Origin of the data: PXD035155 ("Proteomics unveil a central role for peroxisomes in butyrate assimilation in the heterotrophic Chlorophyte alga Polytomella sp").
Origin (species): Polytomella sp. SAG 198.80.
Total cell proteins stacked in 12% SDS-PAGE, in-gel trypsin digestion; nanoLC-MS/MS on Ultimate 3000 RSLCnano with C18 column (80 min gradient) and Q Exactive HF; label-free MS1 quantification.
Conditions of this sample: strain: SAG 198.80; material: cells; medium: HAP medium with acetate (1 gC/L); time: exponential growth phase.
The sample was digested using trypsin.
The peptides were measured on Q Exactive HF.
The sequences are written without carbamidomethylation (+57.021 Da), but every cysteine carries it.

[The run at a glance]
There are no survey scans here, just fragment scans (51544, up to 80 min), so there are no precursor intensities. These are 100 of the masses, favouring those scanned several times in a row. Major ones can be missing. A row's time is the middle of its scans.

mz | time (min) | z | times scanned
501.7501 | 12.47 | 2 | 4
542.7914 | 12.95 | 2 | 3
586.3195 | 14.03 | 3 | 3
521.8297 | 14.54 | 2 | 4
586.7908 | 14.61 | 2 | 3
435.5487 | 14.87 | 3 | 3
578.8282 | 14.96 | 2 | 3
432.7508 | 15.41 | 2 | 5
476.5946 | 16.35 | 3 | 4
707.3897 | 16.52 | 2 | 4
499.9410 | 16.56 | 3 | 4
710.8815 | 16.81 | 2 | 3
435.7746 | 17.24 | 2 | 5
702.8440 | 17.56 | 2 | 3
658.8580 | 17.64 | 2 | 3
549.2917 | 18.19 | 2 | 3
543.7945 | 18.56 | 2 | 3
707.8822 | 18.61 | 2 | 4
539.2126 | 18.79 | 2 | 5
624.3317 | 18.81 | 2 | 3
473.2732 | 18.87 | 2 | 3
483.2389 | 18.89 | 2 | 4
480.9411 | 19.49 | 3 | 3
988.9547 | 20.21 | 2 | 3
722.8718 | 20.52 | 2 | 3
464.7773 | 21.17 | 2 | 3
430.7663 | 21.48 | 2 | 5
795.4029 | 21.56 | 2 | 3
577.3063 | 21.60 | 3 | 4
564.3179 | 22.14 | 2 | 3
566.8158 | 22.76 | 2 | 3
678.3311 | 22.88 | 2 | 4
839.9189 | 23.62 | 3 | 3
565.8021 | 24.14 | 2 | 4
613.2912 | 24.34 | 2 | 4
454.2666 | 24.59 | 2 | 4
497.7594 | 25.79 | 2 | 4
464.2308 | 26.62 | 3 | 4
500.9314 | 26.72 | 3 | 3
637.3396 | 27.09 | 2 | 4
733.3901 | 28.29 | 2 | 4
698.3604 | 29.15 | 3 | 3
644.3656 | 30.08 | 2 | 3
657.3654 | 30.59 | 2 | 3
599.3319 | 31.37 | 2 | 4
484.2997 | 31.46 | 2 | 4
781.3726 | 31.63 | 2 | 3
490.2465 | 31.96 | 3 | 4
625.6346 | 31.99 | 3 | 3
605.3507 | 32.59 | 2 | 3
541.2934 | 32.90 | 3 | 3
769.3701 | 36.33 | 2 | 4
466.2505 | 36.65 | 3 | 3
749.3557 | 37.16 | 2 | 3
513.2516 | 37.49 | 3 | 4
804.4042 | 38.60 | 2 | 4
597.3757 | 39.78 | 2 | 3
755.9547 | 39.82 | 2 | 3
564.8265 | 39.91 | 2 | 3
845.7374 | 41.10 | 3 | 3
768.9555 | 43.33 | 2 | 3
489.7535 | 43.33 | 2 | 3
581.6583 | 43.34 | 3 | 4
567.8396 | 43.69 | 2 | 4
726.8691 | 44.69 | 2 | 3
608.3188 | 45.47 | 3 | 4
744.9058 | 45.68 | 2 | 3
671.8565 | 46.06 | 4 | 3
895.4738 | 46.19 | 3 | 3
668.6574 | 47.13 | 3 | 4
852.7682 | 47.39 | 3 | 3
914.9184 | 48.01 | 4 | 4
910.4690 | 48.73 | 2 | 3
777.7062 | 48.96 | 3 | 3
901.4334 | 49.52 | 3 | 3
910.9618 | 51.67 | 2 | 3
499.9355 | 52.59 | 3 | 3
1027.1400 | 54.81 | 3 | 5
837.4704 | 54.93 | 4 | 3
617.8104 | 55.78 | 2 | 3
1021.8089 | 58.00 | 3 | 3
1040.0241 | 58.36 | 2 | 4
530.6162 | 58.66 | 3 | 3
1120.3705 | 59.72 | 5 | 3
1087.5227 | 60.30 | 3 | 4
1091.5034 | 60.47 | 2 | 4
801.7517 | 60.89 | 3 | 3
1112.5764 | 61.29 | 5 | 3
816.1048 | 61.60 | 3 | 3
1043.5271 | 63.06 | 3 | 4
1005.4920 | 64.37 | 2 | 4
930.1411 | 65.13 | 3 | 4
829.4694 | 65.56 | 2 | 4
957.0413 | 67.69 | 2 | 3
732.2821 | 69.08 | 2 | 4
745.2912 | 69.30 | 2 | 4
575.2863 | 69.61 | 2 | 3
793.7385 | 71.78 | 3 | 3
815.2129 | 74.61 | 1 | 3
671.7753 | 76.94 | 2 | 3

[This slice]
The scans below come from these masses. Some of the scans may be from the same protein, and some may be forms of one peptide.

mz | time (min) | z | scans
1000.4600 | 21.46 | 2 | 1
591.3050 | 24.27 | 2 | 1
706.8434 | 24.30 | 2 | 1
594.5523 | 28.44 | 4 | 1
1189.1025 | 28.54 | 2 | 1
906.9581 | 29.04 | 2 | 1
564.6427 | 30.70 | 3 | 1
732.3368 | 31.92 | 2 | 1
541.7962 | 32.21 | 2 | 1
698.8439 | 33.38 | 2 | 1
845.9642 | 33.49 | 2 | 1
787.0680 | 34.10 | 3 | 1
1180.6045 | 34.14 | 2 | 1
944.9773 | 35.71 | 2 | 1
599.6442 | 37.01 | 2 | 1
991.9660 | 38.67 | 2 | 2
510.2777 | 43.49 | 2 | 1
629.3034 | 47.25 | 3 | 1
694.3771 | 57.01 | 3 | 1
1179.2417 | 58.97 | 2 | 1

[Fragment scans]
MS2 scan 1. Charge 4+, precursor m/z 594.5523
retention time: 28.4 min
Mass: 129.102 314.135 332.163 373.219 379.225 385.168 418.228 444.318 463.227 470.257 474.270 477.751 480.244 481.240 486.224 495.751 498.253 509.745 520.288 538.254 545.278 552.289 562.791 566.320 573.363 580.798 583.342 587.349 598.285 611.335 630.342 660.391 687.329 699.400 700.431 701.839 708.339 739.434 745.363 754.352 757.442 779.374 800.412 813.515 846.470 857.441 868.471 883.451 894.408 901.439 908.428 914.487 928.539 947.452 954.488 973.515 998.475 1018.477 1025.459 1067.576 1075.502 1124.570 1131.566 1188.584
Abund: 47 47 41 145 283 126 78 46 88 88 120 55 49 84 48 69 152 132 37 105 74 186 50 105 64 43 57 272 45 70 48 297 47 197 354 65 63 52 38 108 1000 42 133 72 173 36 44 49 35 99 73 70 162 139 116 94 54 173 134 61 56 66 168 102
Peak assignments: 129.102 is y_1-H2O+, 314.135 is internal-SEP, 332.163 is internal-AIM[Oxidation], 379.225 is y_7++, 385.168 is internal-PSEA, 444.318 is y_4+, 498.253 is internal-PSEAL, 509.745 is b_9++, 573.363 is y_5+, 598.285 is b_5-H2O+, 611.335 is internal-PSEALL, 660.391 is y_6+, 687.329 is b_6+, 701.839 is b_13++, 739.434 is y_7-H2O+, 745.363 is b_14++, 757.442 is y_7+, 800.412 is b_7+, 868.471 is y_8-H2O+, 883.451 is b_8-CH4SO+, 947.452 is b_8+, 954.488 is b_9-CH4SO+, 973.515 is y_9+, 1018.477 is b_9+, 1067.576 is b_10-CH4SO+, 1131.566 is b_10+, 1188.584 is b_11+
Match: KDDKEAIM[Oxidation]AIGVDSEPSEALLK - high

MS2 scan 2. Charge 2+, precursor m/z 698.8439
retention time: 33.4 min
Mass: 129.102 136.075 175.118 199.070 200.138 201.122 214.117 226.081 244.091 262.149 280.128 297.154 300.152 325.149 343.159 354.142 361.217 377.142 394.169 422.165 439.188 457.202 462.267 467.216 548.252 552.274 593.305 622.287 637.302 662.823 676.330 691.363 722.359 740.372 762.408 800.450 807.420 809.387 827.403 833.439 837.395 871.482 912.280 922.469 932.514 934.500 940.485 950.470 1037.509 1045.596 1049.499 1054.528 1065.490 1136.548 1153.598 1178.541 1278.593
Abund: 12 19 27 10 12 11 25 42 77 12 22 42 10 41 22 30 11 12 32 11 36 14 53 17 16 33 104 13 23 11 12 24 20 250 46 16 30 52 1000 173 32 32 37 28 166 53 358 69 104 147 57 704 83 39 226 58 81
Peak assignments: 175.118 is y_1+, 201.122 is internal-IS, 214.117 is internal-NV, 226.081 is b_2-H2O+, 244.091 is b_2+, 262.149 is y_2+, 325.149 is b_3-H2O+, 343.159 is b_3+, 361.217 is y_3+, 439.188 is b_4-H2O+, 457.202 is b_4+, 462.267 is y_4+, 552.274 is b_5-H2O+, 593.305 is y_5+, 722.359 is y_6-H2O+, 740.372 is y_6+, 809.387 is y_7-H2O+, 827.403 is y_7+, 922.469 is y_8-H2O+, 940.485 is y_8+, 1037.509 is y_9-NH3+, 1054.528 is y_9+, 1153.598 is y_10+
Match: ENVNISFMTVSR - high

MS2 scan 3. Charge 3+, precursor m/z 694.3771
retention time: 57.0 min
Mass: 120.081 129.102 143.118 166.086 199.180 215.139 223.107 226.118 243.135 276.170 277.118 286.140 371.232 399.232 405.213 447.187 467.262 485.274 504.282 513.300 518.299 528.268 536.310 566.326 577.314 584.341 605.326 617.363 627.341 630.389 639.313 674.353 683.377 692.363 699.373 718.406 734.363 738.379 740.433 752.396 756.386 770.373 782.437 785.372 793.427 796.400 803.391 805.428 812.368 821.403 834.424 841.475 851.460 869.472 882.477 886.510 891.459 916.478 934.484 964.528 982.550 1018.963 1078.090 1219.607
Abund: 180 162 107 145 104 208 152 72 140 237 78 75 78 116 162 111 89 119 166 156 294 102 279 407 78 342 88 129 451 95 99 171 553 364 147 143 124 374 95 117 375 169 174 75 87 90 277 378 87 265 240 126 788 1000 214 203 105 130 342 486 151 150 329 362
Peak assignments: 120.081 is F immonium, 166.086 is y_1+, 215.139 is a_2+, 243.135 is b_2+, 276.170 is internal-FK, 286.140 is internal-N[Deamidated]GI, 405.213 is internal-FKE, 467.262 is b_4-H2O+, 485.274 is b_4+, 504.282 is internal-VFKE, 518.299 is y_4-H2O+, 536.310 is y_4+, 566.326 is b_5-H2O+, 584.341 is b_5+, 683.377 is y_5+, 699.373 is b_6+, 738.379 is b_7-H2O+, 756.386 is b_7+, 782.437 is y_6+, 841.475 is a_8+, 851.460 is b_8-H2O+, 869.472 is b_8+, 964.528 is b_9-H2O+, 982.550 is b_9+
Match: EINKVN[Deamidated]GIIESTVFKELF - high

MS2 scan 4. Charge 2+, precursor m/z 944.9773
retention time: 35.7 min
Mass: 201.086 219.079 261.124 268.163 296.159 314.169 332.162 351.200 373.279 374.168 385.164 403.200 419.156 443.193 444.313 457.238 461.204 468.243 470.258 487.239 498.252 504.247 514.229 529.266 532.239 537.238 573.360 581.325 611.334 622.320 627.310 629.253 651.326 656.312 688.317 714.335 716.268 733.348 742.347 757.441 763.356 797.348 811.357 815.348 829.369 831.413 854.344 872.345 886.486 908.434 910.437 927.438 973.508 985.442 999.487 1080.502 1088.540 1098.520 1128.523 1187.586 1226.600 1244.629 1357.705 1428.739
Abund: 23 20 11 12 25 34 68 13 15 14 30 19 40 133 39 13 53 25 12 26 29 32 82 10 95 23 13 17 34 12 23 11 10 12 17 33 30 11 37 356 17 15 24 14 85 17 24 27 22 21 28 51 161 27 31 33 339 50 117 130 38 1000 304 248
Relative to scan 1, this peptide measures about 486.24 Da lighter. Shared peaks include that scan's y_4+, y_5+, y_7+ and y_9+. Shifted by that mass: that scan's b_6+ to 201.086 (b_2+ here), b_7+ to 314.169 (b_3+ here), b_8+ to 461.204 (b_4+ here), b_9+ to 532.239 (b_5+ here).
Peak assignments: 201.086 is b_2+, 219.079 is internal-M[Oxidation]A, 261.124 is internal-IM[Oxidation], 296.159 is b_3-H2O+, 314.169 is b_3+, 332.162 is internal-AIM[Oxidation], 373.279 is y_3+, 403.200 is internal-AIM[Oxidation]A, 443.193 is b_4-H2O+, 444.313 is y_4+, 461.204 is b_4+, 468.243 is b_5-CH4SO+, 498.252 is internal-PSEAL, 504.247 is a_5+, 514.229 is b_5-H2O+, 532.239 is b_5+, 573.360 is y_5+, 581.325 is b_6-CH4SO+, 611.334 is internal-PSEALL, 627.310 is b_6-H2O+, 757.441 is y_7+, 886.486 is y_8+, 973.508 is y_9+, 1088.540 is y_10+, 1244.629 is y_12+, 1357.705 is y_13+, 1428.739 is y_14+
Match: EAIM[Oxidation]AIGVDSEPSEALLK - high

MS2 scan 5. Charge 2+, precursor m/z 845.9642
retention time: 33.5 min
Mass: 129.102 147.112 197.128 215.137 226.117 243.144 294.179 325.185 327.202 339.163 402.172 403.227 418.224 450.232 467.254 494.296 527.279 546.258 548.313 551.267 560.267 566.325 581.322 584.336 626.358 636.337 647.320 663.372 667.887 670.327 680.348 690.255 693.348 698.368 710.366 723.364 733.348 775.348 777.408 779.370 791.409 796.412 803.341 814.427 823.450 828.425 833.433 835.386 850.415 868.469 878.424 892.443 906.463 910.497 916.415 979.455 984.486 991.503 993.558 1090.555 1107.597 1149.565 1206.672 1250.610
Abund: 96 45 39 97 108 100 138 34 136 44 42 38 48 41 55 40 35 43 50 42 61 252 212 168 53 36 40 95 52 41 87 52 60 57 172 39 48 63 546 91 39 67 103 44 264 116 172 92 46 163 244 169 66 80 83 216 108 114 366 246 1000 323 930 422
Peak assignments: 129.102 is y_1-H2O+, 147.112 is y_1+, 215.137 is a_2+, 243.144 is internal-NK, 294.179 is y_2+, 339.163 is b_3-H2O+, 403.227 is y_7-H2O++, 467.254 is b_4-H2O+, 494.296 is y_4+, 566.325 is b_5-H2O+, 581.322 is y_5+, 584.336 is b_5+, 667.887 is y_12++, 693.348 is y_6-NH3+, 710.366 is y_6+, 823.450 is y_7+, 993.558 is y_9+, 1107.597 is y_10+, 1206.672 is y_11+
Match: EINKVNGIIESTVFK - high
Probably co-isolated: VVQLTGLSDPVYAEAK (2+), giving 327.202 is b_3+, 418.224 is y_4+, 777.408 is y_7+, 1149.565 is y_11+, 1250.610 is y_12+

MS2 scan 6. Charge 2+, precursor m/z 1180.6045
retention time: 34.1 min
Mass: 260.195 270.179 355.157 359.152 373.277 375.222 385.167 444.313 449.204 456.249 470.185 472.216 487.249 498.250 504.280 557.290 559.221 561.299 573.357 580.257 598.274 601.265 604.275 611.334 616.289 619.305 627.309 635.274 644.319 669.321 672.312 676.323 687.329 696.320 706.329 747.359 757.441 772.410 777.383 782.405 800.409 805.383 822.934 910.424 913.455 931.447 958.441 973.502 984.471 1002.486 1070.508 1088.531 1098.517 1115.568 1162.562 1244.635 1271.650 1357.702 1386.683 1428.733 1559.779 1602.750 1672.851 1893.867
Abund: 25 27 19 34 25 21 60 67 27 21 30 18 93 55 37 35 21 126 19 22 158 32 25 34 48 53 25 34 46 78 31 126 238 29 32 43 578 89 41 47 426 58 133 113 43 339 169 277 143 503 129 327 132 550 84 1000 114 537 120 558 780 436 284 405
Peak assignments: 260.195 is y_2+, 270.179 is internal-IGV, 359.152 is b_3+, 373.277 is y_3+, 385.167 is internal-PSEA, 444.313 is y_4+, 487.249 is b_4+, 498.250 is internal-PSEAL, 573.357 is y_5+, 598.274 is b_5-H2O+, 611.334 is internal-PSEALL, 616.289 is b_5+, 669.321 is b_6-H2O+, 687.329 is b_6+, 757.441 is y_7+, 772.410 is a_7+, 782.405 is b_7-H2O+, 800.409 is b_7+, 931.447 is b_8+, 958.441 is b_18++, 973.502 is y_9+, 984.471 is b_9-H2O+, 1002.486 is b_9+, 1070.508 is y_10-H2O+, 1088.531 is y_10+, 1098.517 is b_21-NH3++, 1115.568 is b_10+, 1244.635 is y_12+, 1271.650 is b_12+, 1357.702 is y_13+, 1386.683 is b_13+, 1428.733 is y_14+, 1559.779 is y_15+, 1602.750 is b_15+, 1672.851 is y_16+
Match: KDDKEAIMAIGVDSEPSEALLK isolated at M+1 - high

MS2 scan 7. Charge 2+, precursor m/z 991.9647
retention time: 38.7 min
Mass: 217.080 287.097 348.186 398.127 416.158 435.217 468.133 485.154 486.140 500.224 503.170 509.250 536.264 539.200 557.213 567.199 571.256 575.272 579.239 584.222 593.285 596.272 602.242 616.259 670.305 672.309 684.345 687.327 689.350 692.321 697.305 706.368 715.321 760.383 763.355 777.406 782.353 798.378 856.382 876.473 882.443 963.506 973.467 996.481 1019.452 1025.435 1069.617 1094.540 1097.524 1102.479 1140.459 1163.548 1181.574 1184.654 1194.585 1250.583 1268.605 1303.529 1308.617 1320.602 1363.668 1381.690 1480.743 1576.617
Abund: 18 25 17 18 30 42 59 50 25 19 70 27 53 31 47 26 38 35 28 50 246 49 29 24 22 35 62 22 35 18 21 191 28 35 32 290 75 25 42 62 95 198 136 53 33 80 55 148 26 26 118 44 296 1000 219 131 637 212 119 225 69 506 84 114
Peak assignments: 217.080 is b_2+, 287.097 is internal-GND, 348.186 is y_3+, 435.217 is y_4+, 486.140 is b_5-NH3+, 503.170 is b_5+, 536.264 is y_5+, 575.272 is y_6-H2O+, 584.222 is b_6-H2O+, 593.285 is y_6+, 602.242 is b_6+, 687.327 is a_7+, 697.305 is b_7-H2O+, 706.368 is y_7+, 715.321 is b_7+, 760.383 is y_8-NH3+, 777.406 is y_8+, 876.473 is y_9+, 963.506 is y_10+, 1094.540 is y_11+, 1181.574 is y_12+, 1268.605 is y_13+, 1363.668 is y_14-H2O+, 1381.690 is y_14+
Match: SEGNDVLSSMSVALGTSNSK - high

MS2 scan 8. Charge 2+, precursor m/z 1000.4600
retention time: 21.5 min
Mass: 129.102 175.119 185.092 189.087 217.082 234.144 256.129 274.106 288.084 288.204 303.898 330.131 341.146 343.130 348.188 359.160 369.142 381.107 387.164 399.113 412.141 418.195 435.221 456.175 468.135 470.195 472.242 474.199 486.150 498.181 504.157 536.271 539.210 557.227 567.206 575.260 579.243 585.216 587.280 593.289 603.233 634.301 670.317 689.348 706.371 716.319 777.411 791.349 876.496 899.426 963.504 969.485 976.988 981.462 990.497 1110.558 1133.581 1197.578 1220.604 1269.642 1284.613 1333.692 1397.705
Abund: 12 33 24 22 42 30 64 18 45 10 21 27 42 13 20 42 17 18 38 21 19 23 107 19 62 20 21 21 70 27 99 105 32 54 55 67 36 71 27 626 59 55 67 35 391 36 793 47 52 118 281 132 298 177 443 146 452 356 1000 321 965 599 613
Compared with scan 7, the neutral mass is about 16.99 Da heavier. Recurring here: that scan's b_2+, y_3+, y_4+, y_5+, y_6+, y_7+, y_8+ and y_10+.
Peak assignments: 129.102 is y_1-H2O+, 189.087 is a_2+, 217.082 is b_2+, 234.144 is y_2+, 274.106 is b_3+, 288.084 is internal-GN[Deamidated]D, 330.131 is internal-N[Deamidated]DV, 348.188 is y_3+, 418.195 is y_4-NH3+, 435.221 is y_4+, 486.150 is b_5-H2O+, 504.157 is b_5+, 536.271 is y_5+, 585.216 is b_6-H2O+, 593.289 is y_6+, 603.233 is b_6+, 634.301 is y_13-NH3++, 689.348 is y_7-NH3+, 706.371 is y_7+, 716.319 is b_7+, 777.411 is y_8+, 963.504 is y_10+, 1110.558 is y_11+, 1133.581 is y_12-CH4SO+, 1197.578 is y_12+, 1284.613 is y_13+, 1333.692 is y_14-CH4SO+, 1397.705 is y_14+
Match: SEGN[Deamidated]DVLSSM[Oxidation]SVALGTSNSK - high

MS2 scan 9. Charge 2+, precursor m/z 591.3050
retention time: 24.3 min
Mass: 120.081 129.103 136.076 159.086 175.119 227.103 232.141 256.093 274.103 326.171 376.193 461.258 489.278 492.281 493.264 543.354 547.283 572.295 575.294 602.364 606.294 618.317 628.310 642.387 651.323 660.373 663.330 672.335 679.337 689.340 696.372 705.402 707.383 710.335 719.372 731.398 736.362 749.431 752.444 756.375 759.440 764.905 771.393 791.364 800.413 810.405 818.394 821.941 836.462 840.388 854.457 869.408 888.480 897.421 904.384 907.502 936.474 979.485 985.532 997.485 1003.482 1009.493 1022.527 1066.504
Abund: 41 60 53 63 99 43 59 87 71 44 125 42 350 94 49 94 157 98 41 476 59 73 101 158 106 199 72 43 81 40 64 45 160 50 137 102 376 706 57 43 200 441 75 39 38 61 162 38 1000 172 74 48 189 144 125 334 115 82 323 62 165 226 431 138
Peak assignments: 120.081 is F immonium, 175.119 is y_1+, 256.093 is b_3-H2O+, 274.103 is b_3+, 376.193 is y_3+, 489.278 is y_4+, 602.364 is y_5+, 749.431 is y_6+, 836.462 is y_7+, 907.502 is y_8+, 1022.527 is y_9+
Match: GTDASFILSNR isolated at M+1 - high

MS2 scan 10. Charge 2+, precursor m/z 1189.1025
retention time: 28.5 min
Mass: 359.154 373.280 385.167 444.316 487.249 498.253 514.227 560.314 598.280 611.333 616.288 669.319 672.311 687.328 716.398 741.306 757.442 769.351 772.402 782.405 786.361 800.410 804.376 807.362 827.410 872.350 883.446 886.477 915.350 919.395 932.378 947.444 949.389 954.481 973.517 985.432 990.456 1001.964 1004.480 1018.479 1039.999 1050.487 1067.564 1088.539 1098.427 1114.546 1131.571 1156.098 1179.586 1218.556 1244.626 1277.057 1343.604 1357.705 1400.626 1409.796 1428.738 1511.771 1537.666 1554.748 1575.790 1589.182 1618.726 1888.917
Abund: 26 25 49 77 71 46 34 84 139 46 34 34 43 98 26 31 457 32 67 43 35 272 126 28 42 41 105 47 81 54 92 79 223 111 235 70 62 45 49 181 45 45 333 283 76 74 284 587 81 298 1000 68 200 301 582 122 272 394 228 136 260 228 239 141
Peak assignments: 359.154 is b_3+, 373.280 is y_3+, 385.167 is internal-PSEA, 444.316 is y_4+, 487.249 is b_4+, 498.253 is internal-PSEAL, 598.280 is b_5-H2O+, 611.333 is internal-PSEALL, 616.288 is b_5+, 669.319 is b_6-H2O+, 687.328 is b_6+, 757.442 is y_7+, 782.405 is b_7-H2O+, 800.410 is b_7+, 883.446 is b_8-CH4SO+, 886.477 is y_8+, 947.444 is b_8+, 954.481 is b_9-CH4SO+, 973.517 is y_9+, 1001.964 is b_19++, 1018.479 is b_9+, 1067.564 is b_10-CH4SO+, 1088.539 is y_10+, 1114.546 is b_10-NH3+, 1131.571 is b_10+, 1156.098 is precursor-CH4SO++, 1179.586 is precursor-NH3++, 1244.626 is y_12+, 1357.705 is y_13+, 1428.738 is y_14+, 1554.748 is b_15-CH4SO+, 1575.790 is y_15+
Match: KDDKEAIM[Oxidation]AIGVDSEPSEALLK isolated at M+2 - high

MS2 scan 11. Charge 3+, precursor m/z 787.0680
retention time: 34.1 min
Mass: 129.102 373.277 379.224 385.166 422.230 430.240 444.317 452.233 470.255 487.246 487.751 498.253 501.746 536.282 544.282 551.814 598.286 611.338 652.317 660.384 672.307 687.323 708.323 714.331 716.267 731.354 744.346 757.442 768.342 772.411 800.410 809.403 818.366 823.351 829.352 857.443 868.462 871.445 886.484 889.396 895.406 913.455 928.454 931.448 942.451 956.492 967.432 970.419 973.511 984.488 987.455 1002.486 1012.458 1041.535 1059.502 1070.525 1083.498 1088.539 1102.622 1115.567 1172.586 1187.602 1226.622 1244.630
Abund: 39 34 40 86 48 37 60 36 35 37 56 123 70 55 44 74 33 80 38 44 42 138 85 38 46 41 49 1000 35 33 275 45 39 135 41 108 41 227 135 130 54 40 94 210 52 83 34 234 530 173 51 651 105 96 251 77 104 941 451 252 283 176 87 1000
Compared with scan 1, the neutral mass is about 16.00 Da lighter. Shared peaks include scan 1's b_6+, b_7+, y_4+, y_6+, y_7+, y_7++ and y_9+. Shifted by that mass, divided by the ion's charge: scan 1's b_8+ to 931.448, b_9+ to 1002.486, b_9++ to 501.746, b_10+ to 1115.567, b_11+ to 1172.586.
Peak assignments: 129.102 is y_1-H2O+, 373.277 is y_3+, 379.224 is y_7++, 385.166 is internal-PSEA, 444.317 is y_4+, 487.246 is b_4+, 498.253 is internal-PSEAL, 501.746 is b_9++, 598.286 is b_5-H2O+, 611.338 is internal-PSEALL, 660.384 is y_6+, 687.323 is b_6+, 757.442 is y_7+, 772.411 is a_7+, 800.410 is b_7+, 868.462 is y_8-H2O+, 886.484 is y_8+, 928.454 is y_18-NH3++, 931.448 is b_8+, 956.492 is y_9-NH3+, 973.511 is y_9+, 984.488 is b_9-H2O+, 1002.486 is b_9+, 1070.525 is y_10-H2O+, 1088.539 is y_10+, 1115.567 is b_10+, 1172.586 is b_11+, 1187.602 is y_11+, 1226.622 is y_12-H2O+, 1244.630 is y_12+
Match: KDDKEAIMAIGVDSEPSEALLK - high

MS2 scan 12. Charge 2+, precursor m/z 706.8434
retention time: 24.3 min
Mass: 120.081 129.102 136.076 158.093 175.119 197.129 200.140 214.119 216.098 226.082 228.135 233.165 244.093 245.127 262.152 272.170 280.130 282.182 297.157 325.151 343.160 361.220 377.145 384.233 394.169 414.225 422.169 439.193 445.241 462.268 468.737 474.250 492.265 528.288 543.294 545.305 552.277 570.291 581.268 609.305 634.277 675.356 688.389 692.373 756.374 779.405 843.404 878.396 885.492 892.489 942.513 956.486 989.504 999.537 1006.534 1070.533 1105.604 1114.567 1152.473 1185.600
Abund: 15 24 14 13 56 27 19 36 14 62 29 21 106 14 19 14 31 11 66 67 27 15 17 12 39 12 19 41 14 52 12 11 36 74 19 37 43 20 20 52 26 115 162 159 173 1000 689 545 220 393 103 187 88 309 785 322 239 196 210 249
Against scan 2, this peptide measures about 16.00 Da heavier. The peaks in common include that scan's b_2+, b_3+, y_1+, y_2+, y_3+ and y_4+. Shifted by that mass: scan 2's y_5+ to 609.305, y_6+ to 756.374, y_7+ to 843.404, y_8+ to 956.486, y_9+ to 1070.533.
Peak assignments: 120.081 is F immonium, 158.093 is y_1-NH3+, 175.119 is y_1+, 216.098 is a_2+, 226.082 is b_2-H2O+, 244.093 is b_2+, 245.127 is y_2-NH3+, 262.152 is y_2+, 325.151 is b_3-H2O+, 343.160 is b_3+, 361.220 is y_3+, 439.193 is b_4-H2O+, 445.241 is y_4-NH3+, 462.268 is y_4+, 545.305 is y_5-CH4SO+, 552.277 is b_5-H2O+, 570.291 is b_5+, 609.305 is y_5+, 692.373 is y_6-CH4SO+, 756.374 is y_6+, 779.405 is y_7-CH4SO+, 843.404 is y_7+, 892.489 is y_8-CH4SO+, 956.486 is y_8+, 1006.534 is y_9-CH4SO+, 1070.533 is y_9+, 1105.604 is y_10-CH4SO+
Match: ENVNISFM[Oxidation]TVSR - high

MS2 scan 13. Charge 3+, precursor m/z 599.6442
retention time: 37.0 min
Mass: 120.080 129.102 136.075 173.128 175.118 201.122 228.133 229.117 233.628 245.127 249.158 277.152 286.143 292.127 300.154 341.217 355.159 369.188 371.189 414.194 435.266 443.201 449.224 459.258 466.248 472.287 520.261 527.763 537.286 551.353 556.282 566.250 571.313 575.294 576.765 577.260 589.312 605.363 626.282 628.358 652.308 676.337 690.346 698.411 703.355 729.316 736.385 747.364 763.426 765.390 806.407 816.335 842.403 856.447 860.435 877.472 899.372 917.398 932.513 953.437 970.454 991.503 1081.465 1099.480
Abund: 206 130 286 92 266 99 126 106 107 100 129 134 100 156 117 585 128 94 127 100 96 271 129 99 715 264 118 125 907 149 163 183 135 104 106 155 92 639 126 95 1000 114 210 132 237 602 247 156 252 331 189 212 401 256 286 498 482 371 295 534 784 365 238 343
Peak assignments: 120.080 is F immonium, 129.102 is y_1-H2O+, 136.075 is Y immonium, 249.158 is a_2+, 277.152 is b_2+, 605.363 is y_5+, 690.346 is b_6+, 763.426 is y_7+, 842.403 is y_15++, 860.435 is y_8-NH3+, 877.472 is y_8+, 991.503 is y_9-NH3+
Match: IYVEGQVMNGTPFITK - fairly high

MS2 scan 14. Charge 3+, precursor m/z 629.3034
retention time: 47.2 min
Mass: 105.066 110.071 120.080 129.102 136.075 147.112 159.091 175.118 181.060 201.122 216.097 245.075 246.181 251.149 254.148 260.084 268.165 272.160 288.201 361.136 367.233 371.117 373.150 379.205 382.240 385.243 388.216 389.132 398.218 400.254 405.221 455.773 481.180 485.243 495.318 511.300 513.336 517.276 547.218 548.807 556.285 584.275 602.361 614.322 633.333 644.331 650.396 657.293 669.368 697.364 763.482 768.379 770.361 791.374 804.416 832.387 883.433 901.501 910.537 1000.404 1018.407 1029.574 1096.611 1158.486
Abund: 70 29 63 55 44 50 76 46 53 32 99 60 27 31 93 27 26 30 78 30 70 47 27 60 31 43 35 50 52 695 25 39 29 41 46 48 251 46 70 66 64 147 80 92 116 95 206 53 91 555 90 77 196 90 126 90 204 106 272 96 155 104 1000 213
Peak assignments: 110.071 is H immonium, 120.080 is F immonium, 129.102 is y_1-H2O+, 147.112 is y_1+, 159.091 is W immonium, 216.097 is b_2+, 245.075 is internal-DE, 246.181 is y_2+, 251.149 is internal-LH, 254.148 is internal-PGV, 260.084 is internal-GSD, 268.165 is internal-LPG, 367.233 is internal-LPGV, 373.150 is internal-EWG, 382.240 is y_7++, 398.218 is internal-FLH, 400.254 is y_4+, 405.221 is internal-HLPG, 455.773 is y_8++, 511.300 is y_9-H2O++, 513.336 is y_5+, 548.807 is y_10++, 633.333 is y_11-NH3++, 650.396 is y_6+, 697.364 is y_12-H2O++, 763.482 is y_7+, 910.537 is y_8+, 1096.611 is y_10+
Match: SQGSDEWGEFLHLPGVK - high

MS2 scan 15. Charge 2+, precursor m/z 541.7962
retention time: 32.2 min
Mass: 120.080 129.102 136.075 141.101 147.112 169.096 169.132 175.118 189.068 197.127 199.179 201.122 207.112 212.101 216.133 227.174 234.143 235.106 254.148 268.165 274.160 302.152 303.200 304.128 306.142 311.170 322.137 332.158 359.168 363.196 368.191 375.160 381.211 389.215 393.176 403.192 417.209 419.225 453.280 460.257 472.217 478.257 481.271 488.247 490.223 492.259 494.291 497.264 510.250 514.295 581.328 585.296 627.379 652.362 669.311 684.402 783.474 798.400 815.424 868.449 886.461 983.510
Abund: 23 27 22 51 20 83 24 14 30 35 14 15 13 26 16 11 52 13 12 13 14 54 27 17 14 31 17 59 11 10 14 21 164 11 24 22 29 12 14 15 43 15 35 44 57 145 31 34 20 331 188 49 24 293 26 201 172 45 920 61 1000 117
Peak assignments: 120.080 is F immonium, 129.102 is y_1-H2O+, 136.075 is Y immonium, 141.101 is internal-PA-CO, 147.112 is y_1+, 169.096 is internal-PA, 169.132 is a_2+, 197.127 is b_2+, 201.122 is internal-SI, 207.112 is internal-AY-CO, 216.133 is y_2-H2O+, 234.143 is y_2+, 235.106 is internal-AY, 268.165 is b_3+, 304.128 is internal-YAS-H2O, 306.142 is internal-AYA, 322.137 is internal-YAS, 332.158 is internal-PAY, 363.196 is y_3-H2O+, 381.211 is y_3+, 393.176 is internal-AYAS, 403.192 is internal-PAYA, 419.225 is internal-ASIF, 490.223 is internal-PAYAS, 492.259 is y_9++, 494.291 is y_4+, 581.328 is y_5+, 652.362 is y_6+, 798.400 is y_7-NH3+, 815.424 is y_7+, 868.449 is y_8-H2O+, 886.461 is y_8+, 983.510 is y_9+
Match: VPAYASIFSK - high

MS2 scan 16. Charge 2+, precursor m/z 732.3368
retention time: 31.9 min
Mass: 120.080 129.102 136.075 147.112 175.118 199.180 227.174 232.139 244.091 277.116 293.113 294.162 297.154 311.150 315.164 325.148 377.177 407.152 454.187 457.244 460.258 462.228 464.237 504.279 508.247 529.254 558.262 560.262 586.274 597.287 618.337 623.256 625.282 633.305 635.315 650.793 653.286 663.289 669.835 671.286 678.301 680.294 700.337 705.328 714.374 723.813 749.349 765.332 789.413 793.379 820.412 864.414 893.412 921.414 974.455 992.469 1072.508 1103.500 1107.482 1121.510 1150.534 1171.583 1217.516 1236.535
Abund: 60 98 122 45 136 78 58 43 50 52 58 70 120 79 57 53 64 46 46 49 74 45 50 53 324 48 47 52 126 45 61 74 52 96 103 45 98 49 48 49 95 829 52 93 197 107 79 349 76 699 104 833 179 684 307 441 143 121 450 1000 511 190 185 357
Peak assignments: 120.080 is F immonium, 175.118 is y_1+, 232.139 is y_2+, 244.091 is b_3+, 277.116 is internal-FE, 325.148 is b_4-H2O+, 454.187 is b_5-H2O+, 508.247 is y_4+, 653.286 is b_7-H2O+, 671.286 is b_7+, 680.294 is y_6+, 723.813 is precursor-NH3++, 793.379 is y_7+, 864.414 is y_8+, 974.455 is y_9-H2O+, 992.469 is y_9+, 1103.500 is b_11+, 1121.510 is y_10+
Match: EGGVEQAIGDFEGR - high

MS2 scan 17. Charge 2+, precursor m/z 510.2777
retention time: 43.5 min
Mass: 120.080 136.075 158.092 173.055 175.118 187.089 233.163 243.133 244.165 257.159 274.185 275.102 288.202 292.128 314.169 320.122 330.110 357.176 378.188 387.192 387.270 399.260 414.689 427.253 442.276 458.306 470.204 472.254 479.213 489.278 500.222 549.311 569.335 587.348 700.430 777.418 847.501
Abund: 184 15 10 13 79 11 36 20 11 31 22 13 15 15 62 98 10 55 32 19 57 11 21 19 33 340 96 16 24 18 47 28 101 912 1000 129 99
Peak assignments: 120.080 is F immonium, 158.092 is y_1-NH3+, 173.055 is b_2+, 175.118 is y_1+, 243.133 is internal-LE, 257.159 is y_2-NH3+, 274.185 is y_2+, 292.128 is a_3+, 314.169 is internal-LEA, 320.122 is b_3+, 387.270 is y_3+, 427.253 is internal-LEAI, 458.306 is y_4+, 569.335 is y_5-H2O+, 587.348 is y_5+, 700.430 is y_6+, 847.501 is y_7+
Match: DGFLEAIVR - high

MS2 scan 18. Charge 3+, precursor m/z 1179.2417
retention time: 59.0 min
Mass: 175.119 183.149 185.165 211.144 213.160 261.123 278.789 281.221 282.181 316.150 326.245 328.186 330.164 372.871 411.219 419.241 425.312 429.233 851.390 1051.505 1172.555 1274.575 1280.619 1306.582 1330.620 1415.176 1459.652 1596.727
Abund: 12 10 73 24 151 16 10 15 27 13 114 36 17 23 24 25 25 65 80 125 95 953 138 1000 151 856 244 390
Peak assignments: 175.119 is y_1+, 185.165 is a_2+, 213.160 is b_2+, 282.181 is internal-PLA, 316.150 is internal-VDT, 326.245 is b_3+, 328.186 is internal-LVD, 419.241 is y_3+, 425.312 is b_4+, 429.233 is internal-LVDT, 1051.505 is y_8+, 1306.582 is y_21++, 1596.727 is y_13-CH4SO+
Match: LVLVDTPLAPYFSENLTHEDLDEM[Oxidation]NIEIMR isolated at M+2 - low

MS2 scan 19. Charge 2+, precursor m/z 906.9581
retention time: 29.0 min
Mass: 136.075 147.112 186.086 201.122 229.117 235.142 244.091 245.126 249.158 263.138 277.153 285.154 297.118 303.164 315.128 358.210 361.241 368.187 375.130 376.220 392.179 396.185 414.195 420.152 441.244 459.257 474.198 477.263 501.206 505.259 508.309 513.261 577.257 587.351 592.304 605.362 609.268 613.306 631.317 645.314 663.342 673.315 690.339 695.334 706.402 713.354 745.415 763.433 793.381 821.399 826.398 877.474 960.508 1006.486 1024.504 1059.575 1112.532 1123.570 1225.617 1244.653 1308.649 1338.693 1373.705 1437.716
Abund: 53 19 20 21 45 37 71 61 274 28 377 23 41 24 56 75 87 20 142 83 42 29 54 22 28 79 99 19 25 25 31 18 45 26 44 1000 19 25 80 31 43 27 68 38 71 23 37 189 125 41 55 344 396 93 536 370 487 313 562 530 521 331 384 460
Against scan 13, the neutral mass is about 15.99 Da heavier. The peaks in common include scan 13's b_2+, b_6+, y_5+, y_7+ and y_8+.
Peak assignments: 136.075 is Y immonium, 147.112 is y_1+, 186.086 is internal-GQ, 201.122 is internal-VE-CO, 229.117 is internal-VE, 235.142 is internal-YV-CO, 245.126 is internal-PF, 249.158 is a_2+, 263.138 is internal-YV, 277.153 is b_2+, 285.154 is internal-GQV, 297.118 is internal-EGQ-H2O, 315.128 is internal-EGQ, 358.210 is b_3-H2O+, 361.241 is y_3+, 376.220 is b_3+, 392.179 is internal-YVE, 414.195 is internal-VEGQ, 420.152 is internal-M[Oxidation]NGT, 459.257 is internal-TPFI, 477.263 is a_4+, 505.259 is b_4+, 508.309 is y_4+, 587.351 is y_5-H2O+, 605.362 is y_5+, 673.315 is b_6-NH3+, 690.339 is b_6+, 706.402 is y_6+, 745.415 is y_7-H2O+, 763.433 is y_7+, 877.474 is y_8+, 960.508 is y_9-CH4SO+, 1006.486 is y_9-H2O+, 1024.504 is y_9+, 1059.575 is y_10-CH4SO+, 1123.570 is y_10+, 1244.653 is y_12-CH4SO+, 1308.649 is y_12+
Match: IYVEGQVM[Oxidation]NGTPFITK - high

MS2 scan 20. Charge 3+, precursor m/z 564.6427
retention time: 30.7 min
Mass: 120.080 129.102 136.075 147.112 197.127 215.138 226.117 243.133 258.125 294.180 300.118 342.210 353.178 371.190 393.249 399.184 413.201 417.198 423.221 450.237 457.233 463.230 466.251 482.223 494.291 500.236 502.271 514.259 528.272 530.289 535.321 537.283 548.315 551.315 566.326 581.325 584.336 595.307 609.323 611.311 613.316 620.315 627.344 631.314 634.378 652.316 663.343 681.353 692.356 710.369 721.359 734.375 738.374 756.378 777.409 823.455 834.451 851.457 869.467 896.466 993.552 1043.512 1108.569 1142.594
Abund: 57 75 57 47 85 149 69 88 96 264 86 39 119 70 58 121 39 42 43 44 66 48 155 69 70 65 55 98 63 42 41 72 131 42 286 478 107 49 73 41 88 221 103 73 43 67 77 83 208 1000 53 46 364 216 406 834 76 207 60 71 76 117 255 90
Relative to scan 5, the neutral mass is about 0.99 Da heavier. The peaks in common include that scan's b_5+, y_1+, y_2+, y_4+, y_5+, y_6+, y_7+ and y_9+. Moved by the same mass: scan 5's y_10+ to 1108.569.
Peak assignments: 120.080 is F immonium, 129.102 is y_1-H2O+, 147.112 is y_1+, 197.127 is y_3++, 215.138 is a_2+, 243.133 is b_2+, 294.180 is y_2+, 342.210 is internal-NKV, 393.249 is y_3+, 417.198 is internal-ESTV, 494.291 is y_4+, 566.326 is b_5-H2O+, 581.325 is y_5+, 584.336 is b_5+, 681.353 is b_6-H2O+, 692.356 is y_6-H2O+, 710.369 is y_6+, 738.374 is b_7-H2O+, 756.378 is b_7+, 823.455 is y_7+, 851.457 is b_8-H2O+, 869.467 is b_8+, 993.552 is y_9+, 1108.569 is y_10+
Match: EINKVN[Deamidated]GIIESTVFK - high

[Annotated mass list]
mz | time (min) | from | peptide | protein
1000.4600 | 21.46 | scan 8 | SEGN[Deamidated]DVLSSM[Oxidation]SVALGTSNSK | phosphoglycerate dehydrogenase (A6XGS4)
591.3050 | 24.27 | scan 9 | GTDASFILSNR isolated at M+1 | Dynamin-type G domain-containing protein (A0A7S0UXT3)
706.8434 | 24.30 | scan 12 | ENVNISFM[Oxidation]TVSR | phosphoglycerate dehydrogenase (A6XGS4)
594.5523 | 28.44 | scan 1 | KDDKEAIM[Oxidation]AIGVDSEPSEALLK | phosphoglycerate dehydrogenase (A6XGS4)
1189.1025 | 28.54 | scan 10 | KDDKEAIM[Oxidation]AIGVDSEPSEALLK isolated at M+2 | phosphoglycerate dehydrogenase (A6XGS4)
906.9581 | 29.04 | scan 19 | IYVEGQVM[Oxidation]NGTPFITK | phosphoglycerate dehydrogenase (A6XGS4)
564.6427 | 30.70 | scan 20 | EINKVN[Deamidated]GIIESTVFK | phosphoglycerate dehydrogenase (A6XGS4)
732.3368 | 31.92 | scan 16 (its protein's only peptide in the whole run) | EGGVEQAIGDFEGR | BPL/LPL catalytic domain-containing protein (A0A7S0UT30) (rests on one peptide)
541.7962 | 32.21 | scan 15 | VPAYASIFSK | V-type proton ATPase subunit (A0A7S0VQI3)
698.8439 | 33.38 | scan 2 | ENVNISFMTVSR | phosphoglycerate dehydrogenase (A6XGS4)
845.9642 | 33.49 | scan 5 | EINKVNGIIESTVFK | phosphoglycerate dehydrogenase (A6XGS4)
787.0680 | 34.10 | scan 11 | KDDKEAIMAIGVDSEPSEALLK | phosphoglycerate dehydrogenase (A6XGS4)
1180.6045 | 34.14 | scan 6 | KDDKEAIMAIGVDSEPSEALLK isolated at M+1 | phosphoglycerate dehydrogenase (A6XGS4)
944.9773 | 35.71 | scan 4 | EAIM[Oxidation]AIGVDSEPSEALLK | phosphoglycerate dehydrogenase (A6XGS4)
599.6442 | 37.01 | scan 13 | IYVEGQVMNGTPFITK | phosphoglycerate dehydrogenase (A6XGS4)
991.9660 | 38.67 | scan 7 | SEGNDVLSSMSVALGTSNSK | phosphoglycerate dehydrogenase (A6XGS4)
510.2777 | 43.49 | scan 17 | DGFLEAIVR | V-type proton ATPase subunit (A0A7S0VQI3)
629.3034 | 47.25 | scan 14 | SQGSDEWGEFLHLPGVK | Dynamin-type G domain-containing protein (A0A7S0UXT3)
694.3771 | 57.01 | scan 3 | EINKVN[Deamidated]GIIESTVFKELF | phosphoglycerate dehydrogenase (A6XGS4)
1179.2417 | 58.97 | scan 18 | LVLVDTPLAPYFSENLTHEDLDEM[Oxidation]NIEIMR isolated at M+2 (uncertain) | V-type proton ATPase subunit (A0A7S0VQI3), if the peptide is right

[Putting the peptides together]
- Scans 1, 2, 3, 4, 5, 6, 7, 8, 10, 11, 12, 13, 19 and 20: 7 peptides of phosphoglycerate dehydrogenase (A6XGS4, Polytomella parva). These scans cover residues 59-78, 89-104 and 140-191 of its 191 residues.
- Scans 9 and 14: 2 peptides of Dynamin-type G domain-containing protein (PPAR00522_LOCUS8377, A0A7S0UXT3, Polytomella parva). These scans cover residues 89-105 and 228-238 of its 341 residues.
- Scans 15 and 17: 2 peptides of V-type proton ATPase subunit (PPAR00522_LOCUS22465, A0A7S0VQI3, Polytomella parva). These scans cover residues 20-28 and 278-287 of its 322 residues. Scan 18 may belong here too.